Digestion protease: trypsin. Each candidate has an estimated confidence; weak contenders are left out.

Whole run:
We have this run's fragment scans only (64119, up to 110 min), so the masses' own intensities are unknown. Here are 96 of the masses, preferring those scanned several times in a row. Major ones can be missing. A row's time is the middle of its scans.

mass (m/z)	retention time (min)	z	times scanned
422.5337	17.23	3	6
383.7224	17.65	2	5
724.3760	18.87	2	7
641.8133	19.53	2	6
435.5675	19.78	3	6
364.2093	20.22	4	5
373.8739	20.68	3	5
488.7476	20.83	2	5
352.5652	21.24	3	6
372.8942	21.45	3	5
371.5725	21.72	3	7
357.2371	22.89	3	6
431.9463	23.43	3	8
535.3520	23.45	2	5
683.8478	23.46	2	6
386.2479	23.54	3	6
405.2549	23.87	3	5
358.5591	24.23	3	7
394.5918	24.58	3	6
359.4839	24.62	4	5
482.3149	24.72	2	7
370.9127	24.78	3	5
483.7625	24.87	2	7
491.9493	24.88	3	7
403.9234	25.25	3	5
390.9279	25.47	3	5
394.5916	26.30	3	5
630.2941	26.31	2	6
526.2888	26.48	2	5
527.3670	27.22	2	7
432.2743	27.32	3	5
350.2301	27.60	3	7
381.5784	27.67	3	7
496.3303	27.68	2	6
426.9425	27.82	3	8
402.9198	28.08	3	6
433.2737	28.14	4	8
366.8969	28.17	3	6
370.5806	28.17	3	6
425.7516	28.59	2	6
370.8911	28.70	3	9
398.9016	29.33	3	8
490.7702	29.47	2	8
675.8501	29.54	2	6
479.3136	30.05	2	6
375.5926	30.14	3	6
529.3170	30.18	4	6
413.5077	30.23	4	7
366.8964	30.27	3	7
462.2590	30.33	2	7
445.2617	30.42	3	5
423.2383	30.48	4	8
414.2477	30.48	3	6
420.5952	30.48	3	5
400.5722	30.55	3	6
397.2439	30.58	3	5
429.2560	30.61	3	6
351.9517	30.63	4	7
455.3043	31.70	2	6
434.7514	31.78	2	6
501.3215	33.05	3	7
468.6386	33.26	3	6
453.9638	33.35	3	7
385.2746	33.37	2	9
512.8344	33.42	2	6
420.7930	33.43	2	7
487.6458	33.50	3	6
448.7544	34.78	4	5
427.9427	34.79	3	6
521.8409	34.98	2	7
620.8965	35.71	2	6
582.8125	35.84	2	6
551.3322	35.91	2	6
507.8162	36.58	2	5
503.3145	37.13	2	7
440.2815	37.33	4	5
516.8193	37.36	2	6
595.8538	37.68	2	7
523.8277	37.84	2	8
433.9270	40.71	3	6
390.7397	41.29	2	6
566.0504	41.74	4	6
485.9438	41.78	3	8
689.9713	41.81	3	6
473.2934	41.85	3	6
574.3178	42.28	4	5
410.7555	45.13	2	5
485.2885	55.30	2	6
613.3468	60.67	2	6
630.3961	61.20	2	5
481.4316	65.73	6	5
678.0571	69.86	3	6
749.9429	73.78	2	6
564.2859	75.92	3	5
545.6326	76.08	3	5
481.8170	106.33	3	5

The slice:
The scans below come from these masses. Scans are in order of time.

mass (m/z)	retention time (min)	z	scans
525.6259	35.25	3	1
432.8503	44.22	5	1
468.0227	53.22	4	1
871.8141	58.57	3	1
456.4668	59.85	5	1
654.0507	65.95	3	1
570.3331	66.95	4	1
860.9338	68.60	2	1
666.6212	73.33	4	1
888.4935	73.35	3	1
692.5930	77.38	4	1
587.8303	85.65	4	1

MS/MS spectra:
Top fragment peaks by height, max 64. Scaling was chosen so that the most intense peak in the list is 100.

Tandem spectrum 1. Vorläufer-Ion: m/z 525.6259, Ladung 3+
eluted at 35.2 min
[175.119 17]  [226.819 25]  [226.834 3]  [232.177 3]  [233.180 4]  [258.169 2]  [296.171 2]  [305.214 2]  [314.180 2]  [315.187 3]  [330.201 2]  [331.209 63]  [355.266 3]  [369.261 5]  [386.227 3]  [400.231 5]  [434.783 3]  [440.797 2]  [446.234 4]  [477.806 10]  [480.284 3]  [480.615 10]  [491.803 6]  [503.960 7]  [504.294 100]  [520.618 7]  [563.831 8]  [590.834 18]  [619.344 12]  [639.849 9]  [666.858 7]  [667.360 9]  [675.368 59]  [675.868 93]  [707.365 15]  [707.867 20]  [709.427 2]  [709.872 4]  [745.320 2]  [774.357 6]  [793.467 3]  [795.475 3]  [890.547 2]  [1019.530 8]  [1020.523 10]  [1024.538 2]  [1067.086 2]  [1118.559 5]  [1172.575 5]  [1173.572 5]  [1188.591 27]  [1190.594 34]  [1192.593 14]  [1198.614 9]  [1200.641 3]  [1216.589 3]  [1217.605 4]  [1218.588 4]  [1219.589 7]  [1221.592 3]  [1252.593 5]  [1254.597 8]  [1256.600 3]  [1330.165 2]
Peak identities:
y1+	175.119
tag ion	305.214
y3-NH3+	314.180
y3+	331.209
b1++	369.261
b2++	434.783
y4+	446.234
b3++	491.803
precursor-CH4SO+++	504.294
y7-CH4SO+	774.357
Proposed peptides:
#1 [+304.2071]-K[+304.2071]MNM[+15.9949]DGVR 90%

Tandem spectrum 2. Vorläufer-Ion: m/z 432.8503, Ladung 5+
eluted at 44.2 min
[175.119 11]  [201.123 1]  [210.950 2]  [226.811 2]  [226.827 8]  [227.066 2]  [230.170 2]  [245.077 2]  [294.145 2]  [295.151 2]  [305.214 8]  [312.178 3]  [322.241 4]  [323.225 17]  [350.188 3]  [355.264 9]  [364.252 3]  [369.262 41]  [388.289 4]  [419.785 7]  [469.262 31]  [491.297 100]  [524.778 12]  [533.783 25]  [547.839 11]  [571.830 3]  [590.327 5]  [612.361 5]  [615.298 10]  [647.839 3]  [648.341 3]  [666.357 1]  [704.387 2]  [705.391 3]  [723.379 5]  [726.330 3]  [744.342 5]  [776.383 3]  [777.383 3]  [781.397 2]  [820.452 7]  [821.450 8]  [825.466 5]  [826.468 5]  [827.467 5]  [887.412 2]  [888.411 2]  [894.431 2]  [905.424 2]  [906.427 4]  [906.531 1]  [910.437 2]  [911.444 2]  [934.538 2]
Peak identities: -
Proposed peptides: not identified

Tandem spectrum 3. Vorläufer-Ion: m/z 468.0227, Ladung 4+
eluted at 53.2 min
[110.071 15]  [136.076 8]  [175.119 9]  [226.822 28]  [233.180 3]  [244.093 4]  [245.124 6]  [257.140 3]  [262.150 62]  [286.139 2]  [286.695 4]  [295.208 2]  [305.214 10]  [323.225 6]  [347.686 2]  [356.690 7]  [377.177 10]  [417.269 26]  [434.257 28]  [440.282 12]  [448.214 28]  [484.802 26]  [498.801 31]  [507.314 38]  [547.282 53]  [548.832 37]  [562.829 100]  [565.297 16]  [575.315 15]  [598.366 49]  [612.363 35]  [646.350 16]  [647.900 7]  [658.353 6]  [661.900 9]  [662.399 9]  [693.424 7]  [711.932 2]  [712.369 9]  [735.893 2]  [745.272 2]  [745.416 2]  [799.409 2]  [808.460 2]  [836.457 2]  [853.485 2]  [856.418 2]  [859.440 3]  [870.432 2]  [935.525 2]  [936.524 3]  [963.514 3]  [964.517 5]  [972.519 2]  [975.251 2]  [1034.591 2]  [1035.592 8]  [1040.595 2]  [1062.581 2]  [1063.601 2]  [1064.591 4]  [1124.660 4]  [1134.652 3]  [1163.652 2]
Peak identities:
immonium Y	136.076
y1+	175.119
y2-NH3+	245.124
y2+	262.150
int VAD	286.139
b2-NH3++	286.695
b2++	295.208
tag ion	305.214
y3+	377.177
b4++	417.269
y4+	448.214
b5++	498.801
y5+	547.282
b6++	562.829
b7++	612.363
y6+	646.350
b8++	661.900
b8++ iso1	662.399
y7+	745.416
b6+	1124.660
Proposed peptides:
#1 K[+304.2071]RPFYQVVVADSR 85%
#2 [+304.2071]-KRPFYQVVVADSR 10%

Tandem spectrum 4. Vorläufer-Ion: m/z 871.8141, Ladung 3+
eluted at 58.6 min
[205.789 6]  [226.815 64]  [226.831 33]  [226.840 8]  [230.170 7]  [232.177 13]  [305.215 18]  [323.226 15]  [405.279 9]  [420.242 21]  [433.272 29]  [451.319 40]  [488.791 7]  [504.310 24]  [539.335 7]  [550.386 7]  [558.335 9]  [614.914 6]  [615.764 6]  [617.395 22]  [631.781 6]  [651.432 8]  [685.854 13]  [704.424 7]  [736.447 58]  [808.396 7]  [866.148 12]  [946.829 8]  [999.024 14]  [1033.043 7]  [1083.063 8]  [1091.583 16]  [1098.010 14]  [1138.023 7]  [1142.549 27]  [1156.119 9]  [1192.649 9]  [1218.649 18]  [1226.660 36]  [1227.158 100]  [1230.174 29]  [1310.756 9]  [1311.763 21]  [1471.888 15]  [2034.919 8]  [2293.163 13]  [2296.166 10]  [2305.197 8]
Peak identities:
tag ion	305.215
a1+	405.279
b1+	433.272
y1+	451.319
b2+	504.310
y2+	550.386
b3+	617.395
y3+	651.432
b4+	704.424
y11++	736.447
y15++	999.024
b7+	1142.549
y11+	1471.888
Proposed peptides:
#1 [+304.2071]-QAISYC[+57.0215]DARPAPLTNTVK[+304.2071] 90%

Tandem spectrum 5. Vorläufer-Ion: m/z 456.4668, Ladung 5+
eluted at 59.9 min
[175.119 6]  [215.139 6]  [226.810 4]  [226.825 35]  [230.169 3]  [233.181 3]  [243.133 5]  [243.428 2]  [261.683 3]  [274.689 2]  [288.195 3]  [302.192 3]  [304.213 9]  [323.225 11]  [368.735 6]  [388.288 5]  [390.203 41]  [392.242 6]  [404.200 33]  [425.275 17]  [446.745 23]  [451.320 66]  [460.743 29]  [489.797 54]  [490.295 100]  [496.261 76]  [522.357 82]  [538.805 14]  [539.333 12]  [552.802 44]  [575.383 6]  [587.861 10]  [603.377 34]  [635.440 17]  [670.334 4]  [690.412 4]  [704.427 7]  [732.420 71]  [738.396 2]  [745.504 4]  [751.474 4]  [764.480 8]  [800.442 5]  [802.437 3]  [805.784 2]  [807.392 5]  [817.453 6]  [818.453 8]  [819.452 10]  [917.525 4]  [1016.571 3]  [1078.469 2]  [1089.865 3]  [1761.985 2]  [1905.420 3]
Peak identities:
y1+	175.119
y2++	304.213
y3++	368.735
y7+++	392.242
b4++	404.200
y4++	425.275
b5++	460.743
y5++	489.797
b6++	496.261
y6++	539.333
b7++	552.802
y7++	587.861
b3+	670.334
b4+	807.392
Proposed peptides:
#1 [+304.2071]-YSDHIALPVEIEK[+304.2071]R 99%

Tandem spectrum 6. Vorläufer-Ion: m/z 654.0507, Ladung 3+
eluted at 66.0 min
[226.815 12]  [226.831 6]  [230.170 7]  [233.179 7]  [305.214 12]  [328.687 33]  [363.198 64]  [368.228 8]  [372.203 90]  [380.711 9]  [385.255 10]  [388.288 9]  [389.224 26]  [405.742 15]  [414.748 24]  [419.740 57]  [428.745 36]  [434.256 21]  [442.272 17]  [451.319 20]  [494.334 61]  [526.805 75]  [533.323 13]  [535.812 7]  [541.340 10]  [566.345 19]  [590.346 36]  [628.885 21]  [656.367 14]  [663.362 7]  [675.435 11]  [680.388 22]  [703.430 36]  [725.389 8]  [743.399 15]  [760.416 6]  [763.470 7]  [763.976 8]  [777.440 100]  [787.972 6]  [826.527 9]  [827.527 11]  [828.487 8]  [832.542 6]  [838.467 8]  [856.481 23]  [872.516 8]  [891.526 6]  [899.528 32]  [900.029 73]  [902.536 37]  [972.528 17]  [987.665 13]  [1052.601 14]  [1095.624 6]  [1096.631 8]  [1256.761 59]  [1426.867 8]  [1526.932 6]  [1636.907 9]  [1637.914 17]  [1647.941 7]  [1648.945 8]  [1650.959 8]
Peak identities:
tag ion	305.214
b3++	328.687
b4-H2O++	363.198
b4++	372.203
y4-NH3++	380.711
y4++	389.224
b5-H2O++	419.740
b5++	428.745
b1+	442.272
y1+	451.319
b7-H2O++	526.805
b7++	535.812
b2+	541.340
y2+	566.345
b3+	656.367
y3-NH3+	663.362
y3+	680.388
b4-H2O+	725.389
b4+	743.399
y4-NH3+	760.416
y4+	777.440
a5+	828.487
b5-H2O+	838.467
b5+	856.481
y5-H2O+	872.516
b7-H2O+	1052.601
Proposed peptides:
#1 [+304.2071]-HVDSLITIPNDK[+304.2071] 99%
Probably co-isolated: [+304.2071]-EVGIPGDLGK[+304.2071]PIR, 3+, precursor 653.74. Ions: y3+ 385.255, b2+ 533.323, b3+ 590.346, b4+ 703.430, b7+ 972.528, y6+ 987.665, y9+ 1256.761, y11+ 1426.867

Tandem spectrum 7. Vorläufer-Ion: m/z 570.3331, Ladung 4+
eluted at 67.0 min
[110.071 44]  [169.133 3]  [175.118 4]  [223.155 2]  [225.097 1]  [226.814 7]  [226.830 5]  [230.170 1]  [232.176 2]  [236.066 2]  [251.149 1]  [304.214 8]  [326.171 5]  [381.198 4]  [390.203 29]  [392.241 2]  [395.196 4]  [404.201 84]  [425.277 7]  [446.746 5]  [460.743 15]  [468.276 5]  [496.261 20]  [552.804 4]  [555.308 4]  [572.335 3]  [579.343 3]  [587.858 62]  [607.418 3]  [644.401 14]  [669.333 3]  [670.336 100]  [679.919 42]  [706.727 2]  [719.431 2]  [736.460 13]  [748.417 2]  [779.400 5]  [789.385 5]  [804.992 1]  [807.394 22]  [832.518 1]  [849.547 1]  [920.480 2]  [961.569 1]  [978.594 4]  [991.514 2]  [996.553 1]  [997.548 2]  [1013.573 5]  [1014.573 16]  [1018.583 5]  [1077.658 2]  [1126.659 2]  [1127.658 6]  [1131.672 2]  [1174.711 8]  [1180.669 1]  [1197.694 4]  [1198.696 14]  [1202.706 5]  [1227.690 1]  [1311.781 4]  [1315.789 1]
The same neutral mass as scan 5, in a different charge state, but 7 min later. Shared peaks include that scan's b5++, b6++, b7++, y1+, y2++, y4++, y7++ and y7+++.
Peak identities:
immonium H	110.071
y1+	175.118
int HI-CO	223.155
int HI	251.149
y2++	304.214
int PVE	326.171
y7+++	392.241
b4-H2O++	395.196
b4++	404.201
y4++	425.277
b5++	460.743
b1+	468.276
b6++	496.261
b7++	552.804
b2+	555.308
y7-NH3++	579.343
y7++	587.858
y2+	607.418
y8++	644.401
b3+	670.336
y9++	679.919
y3-NH3+	719.431
y3+	736.460
a4+	779.400
b4-H2O+	789.385
y11++	804.992
b4+	807.394
y4-NH3+	832.518
y4+	849.547
b5+	920.480
y5-NH3+	961.569
y5+	978.594
b6+	991.514
y6+	1077.658
y7+	1174.711
Proposed peptides:
#1 [+304.2071]-YSDHIALPVEIEK[+304.2071]R 99%

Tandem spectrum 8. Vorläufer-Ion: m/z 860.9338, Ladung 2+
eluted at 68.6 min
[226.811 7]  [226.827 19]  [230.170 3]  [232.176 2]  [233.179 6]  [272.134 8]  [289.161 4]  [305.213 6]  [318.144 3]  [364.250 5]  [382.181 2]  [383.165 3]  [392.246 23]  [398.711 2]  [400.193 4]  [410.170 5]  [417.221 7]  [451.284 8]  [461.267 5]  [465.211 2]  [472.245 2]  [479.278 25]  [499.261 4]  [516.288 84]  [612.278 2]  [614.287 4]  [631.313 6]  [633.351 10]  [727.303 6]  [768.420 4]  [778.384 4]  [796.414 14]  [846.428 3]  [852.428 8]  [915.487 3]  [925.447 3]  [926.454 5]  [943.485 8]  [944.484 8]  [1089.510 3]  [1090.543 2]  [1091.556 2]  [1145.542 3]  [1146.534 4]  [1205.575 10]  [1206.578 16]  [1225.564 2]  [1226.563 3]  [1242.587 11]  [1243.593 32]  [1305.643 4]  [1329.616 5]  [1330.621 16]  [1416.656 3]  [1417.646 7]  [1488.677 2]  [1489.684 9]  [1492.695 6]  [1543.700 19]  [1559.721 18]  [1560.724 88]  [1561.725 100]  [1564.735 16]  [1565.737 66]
Peak identities:
y2-NH3+	272.134
y2+	289.161
tag ion	305.213
int PGY	318.144
a1+	364.250
b1+	392.246
y3-NH3+	400.193
int FFD	410.170
y3+	417.221
a2+	451.284
b2-H2O+	461.267
int PGYF	465.211
b2+	479.278
y4-NH3+	499.261
y4+	516.288
int PGYFF	612.278
y5-NH3+	614.287
y5+	631.313
b4+	633.351
int PGYFFD	727.303
a5+	768.420
y6+	778.384
b5+	796.414
a6+	915.487
y7+	925.447
b6+	943.485
b6+ iso1	944.484
b7+	1090.543
b7+ iso1	1091.556
y9+	1145.542
b8+	1205.575
y10-NH3+	1225.564
y10-NH3+ iso1	1226.563
y10+	1242.587
y11+	1329.616
Proposed peptides:
#1 [+304.2071]-SSPGYFFDVQNR 99%

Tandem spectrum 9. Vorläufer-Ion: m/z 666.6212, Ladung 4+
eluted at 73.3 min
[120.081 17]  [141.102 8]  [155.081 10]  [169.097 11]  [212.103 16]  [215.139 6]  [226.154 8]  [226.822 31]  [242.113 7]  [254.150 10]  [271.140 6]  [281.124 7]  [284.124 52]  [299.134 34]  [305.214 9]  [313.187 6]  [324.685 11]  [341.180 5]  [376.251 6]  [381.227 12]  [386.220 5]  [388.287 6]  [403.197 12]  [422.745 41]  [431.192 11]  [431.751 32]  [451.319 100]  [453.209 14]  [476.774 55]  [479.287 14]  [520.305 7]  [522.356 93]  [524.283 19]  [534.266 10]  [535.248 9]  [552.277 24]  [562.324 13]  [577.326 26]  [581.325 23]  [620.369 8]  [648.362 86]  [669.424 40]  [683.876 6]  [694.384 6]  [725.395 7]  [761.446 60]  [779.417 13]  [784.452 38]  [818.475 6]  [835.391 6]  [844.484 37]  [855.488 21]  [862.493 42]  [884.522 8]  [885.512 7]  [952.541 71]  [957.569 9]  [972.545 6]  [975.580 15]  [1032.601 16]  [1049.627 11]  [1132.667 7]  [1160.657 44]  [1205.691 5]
Peak identities:
immonium F	120.081
int PA-CO	141.102
int PG	155.081
int PA	169.097
int PN	212.103
int LT	215.139
int SPG	242.113
int PGV	254.150
int PNS-H2O	281.124
int PAD	284.124
int PNS	299.134
tag ion	305.214
int SPGV	341.180
b1+	376.251
int PADF	431.192
y1+	451.319
int PNSPG	453.209
y6++	476.774
b3+	520.305
y2+	522.356
int PNSPGV	552.277
b4+	577.326
a5+	620.369
b5+	648.362
y3+	669.424
b6+	761.446
y4+	784.452
b7-H2O+	844.484
y5+	855.488
b7+	862.493
y6+	952.541
b8-H2O+	957.569
b8+	975.580
b9+	1032.601
a10+	1132.667
b10+	1160.657
y9+	1205.691
Proposed peptides:
#1 [+304.2071]-AGSGALTLGQPNSPGVPADFAK[+304.2071] 99%

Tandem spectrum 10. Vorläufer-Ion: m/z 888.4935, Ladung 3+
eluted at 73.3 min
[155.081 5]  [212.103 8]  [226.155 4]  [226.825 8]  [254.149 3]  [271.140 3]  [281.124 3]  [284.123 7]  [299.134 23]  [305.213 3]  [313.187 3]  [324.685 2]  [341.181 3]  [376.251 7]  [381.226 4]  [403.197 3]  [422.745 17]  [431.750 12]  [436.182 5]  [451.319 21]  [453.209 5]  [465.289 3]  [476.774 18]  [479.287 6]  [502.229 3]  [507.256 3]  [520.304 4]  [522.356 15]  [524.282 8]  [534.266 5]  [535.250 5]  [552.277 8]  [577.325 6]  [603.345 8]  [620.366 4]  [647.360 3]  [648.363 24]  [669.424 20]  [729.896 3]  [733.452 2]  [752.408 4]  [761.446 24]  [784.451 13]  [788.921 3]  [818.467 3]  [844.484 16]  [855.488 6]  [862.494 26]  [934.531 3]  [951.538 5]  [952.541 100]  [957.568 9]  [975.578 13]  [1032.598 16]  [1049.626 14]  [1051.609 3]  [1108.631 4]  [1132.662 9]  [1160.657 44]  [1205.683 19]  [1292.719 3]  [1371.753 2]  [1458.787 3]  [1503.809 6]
Same neutral mass as scan 9, in a different charge state and at about the same time. Shared peaks include that scan's y1+, y2+, y3+, y4+, y5+, y6+, y6++ and y9+.
Peak identities:
int PG	155.081
int PN	212.103
int PGV	254.149
int PNS-H2O	281.124
int PAD	284.123
int PNS	299.134
tag ion	305.213
int SPGV	341.181
b1+	376.251
y1+	451.319
int PNSPG	453.209
y6++	476.774
int PADFA	502.229
b3+	520.304
y2+	522.356
int PNSPGV	552.277
b4+	577.325
y9++	603.345
a5+	620.366
b5+	648.363
y3+	669.424
a6+	733.452
y12++	752.408
b6+	761.446
y4+	784.451
b7-H2O+	844.484
y5+	855.488
b7+	862.494
y6-H2O+	934.531
y6+	952.541
b8-H2O+	957.568
b8+	975.578
b9+	1032.598
y7+	1051.609
y8+	1108.631
a10+	1132.662
b10+	1160.657
y9+	1205.683
y10+	1292.719
b12+	1371.753
b13+	1458.787
y12+	1503.809
Proposed peptides:
#1 [+304.2071]-AGSGALTLGQPNSPGVPADFAK[+304.2071] 99%

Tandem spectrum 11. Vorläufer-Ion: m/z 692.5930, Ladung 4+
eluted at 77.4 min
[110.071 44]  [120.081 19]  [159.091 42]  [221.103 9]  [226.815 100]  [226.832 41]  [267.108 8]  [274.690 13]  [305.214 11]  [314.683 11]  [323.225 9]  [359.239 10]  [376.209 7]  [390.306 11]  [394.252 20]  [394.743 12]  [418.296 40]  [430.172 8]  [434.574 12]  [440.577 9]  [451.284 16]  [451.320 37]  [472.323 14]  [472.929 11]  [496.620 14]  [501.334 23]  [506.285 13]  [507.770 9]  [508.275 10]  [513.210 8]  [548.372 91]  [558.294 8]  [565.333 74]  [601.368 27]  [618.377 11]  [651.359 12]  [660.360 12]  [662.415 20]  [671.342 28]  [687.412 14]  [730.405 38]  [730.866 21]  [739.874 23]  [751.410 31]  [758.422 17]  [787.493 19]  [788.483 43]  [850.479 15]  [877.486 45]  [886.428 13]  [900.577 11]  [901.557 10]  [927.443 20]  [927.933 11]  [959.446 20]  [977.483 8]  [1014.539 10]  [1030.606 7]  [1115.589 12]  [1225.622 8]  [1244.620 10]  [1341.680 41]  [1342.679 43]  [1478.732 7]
Peak identities:
immonium H	110.071
immonium F	120.081
immonium W	159.091
int EH	267.108
tag ion	305.214
y3+	359.239
a1+	390.306
b1+	418.296
int YEH	430.172
y4+	472.323
b2-CH4SO+	501.334
y8++	507.770
y8++ iso1	508.275
y9++	558.294
b2+	565.333
y5+	601.368
y11++	671.342
b3-CH4SO+	687.412
y6+	730.405
y12-H2O++	730.866
y12++	739.874
b3+	751.410
b4+	850.479
y7+	877.486
y15-CH4SO++	927.443
y15++	959.446
y8+	1014.539
y9+	1115.589
b7-CH4SO+	1225.622
y10+	1244.620
y11+	1341.680
y11+ iso1	1342.679
y12+	1478.732
Proposed peptides:
#1 [+304.2071]-IM[+15.9949]WVM[+15.9949]YEHPETHFEELALR 99%

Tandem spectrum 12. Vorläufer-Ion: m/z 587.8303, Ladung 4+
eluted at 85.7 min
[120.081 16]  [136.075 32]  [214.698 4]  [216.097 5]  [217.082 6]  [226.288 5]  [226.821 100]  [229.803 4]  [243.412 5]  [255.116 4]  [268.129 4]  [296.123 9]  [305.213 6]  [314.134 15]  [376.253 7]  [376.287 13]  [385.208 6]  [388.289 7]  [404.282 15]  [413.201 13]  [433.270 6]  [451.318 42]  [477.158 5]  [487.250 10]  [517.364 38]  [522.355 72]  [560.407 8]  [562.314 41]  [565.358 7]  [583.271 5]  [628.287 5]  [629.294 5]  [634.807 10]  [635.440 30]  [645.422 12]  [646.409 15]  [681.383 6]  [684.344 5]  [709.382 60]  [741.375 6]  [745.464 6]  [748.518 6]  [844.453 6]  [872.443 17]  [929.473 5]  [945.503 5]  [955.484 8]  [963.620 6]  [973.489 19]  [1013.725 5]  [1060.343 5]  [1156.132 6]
Peak identities:
immonium F	120.081
immonium Y	136.075
int SQ	216.097
int SE	217.082
int PSE-H2O	296.123
tag ion	305.213
int PSE	314.134
b1+	376.253
int PSEV	413.201
b2+	433.270
y1+	451.318
y2+	522.355
b3+	562.314
int PSEVSQ	628.287
y3+	635.440
a4+	681.383
b4+	709.382
y4+	748.518
a5+	844.453
b5+	872.443
a6+	945.503
b6-H2O+	955.484
y6+	963.620
b6+	973.489
Proposed peptides:
#1 [+304.2071]-AGEFYTPSEVSQLLAK[+304.2071] 99%

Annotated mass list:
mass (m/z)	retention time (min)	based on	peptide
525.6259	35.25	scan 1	[+304.2071]-K[+304.2071]MNM[+15.9949]DGVR
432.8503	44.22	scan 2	unknown
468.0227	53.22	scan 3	K[+304.2071]RPFYQVVVADSR (site uncertain)
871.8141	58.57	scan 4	[+304.2071]-QAISYC[+57.0215]DARPAPLTNTVK[+304.2071]
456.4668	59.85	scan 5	[+304.2071]-YSDHIALPVEIEK[+304.2071]R
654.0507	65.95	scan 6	[+304.2071]-HVDSLITIPNDK[+304.2071]
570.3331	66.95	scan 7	[+304.2071]-YSDHIALPVEIEK[+304.2071]R
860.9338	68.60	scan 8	[+304.2071]-SSPGYFFDVQNR
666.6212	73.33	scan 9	[+304.2071]-AGSGALTLGQPNSPGVPADFAK[+304.2071]
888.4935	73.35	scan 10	[+304.2071]-AGSGALTLGQPNSPGVPADFAK[+304.2071]
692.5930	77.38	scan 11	[+304.2071]-IM[+15.9949]WVM[+15.9949]YEHPETHFEELALR
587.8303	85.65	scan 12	[+304.2071]-AGEFYTPSEVSQLLAK[+304.2071]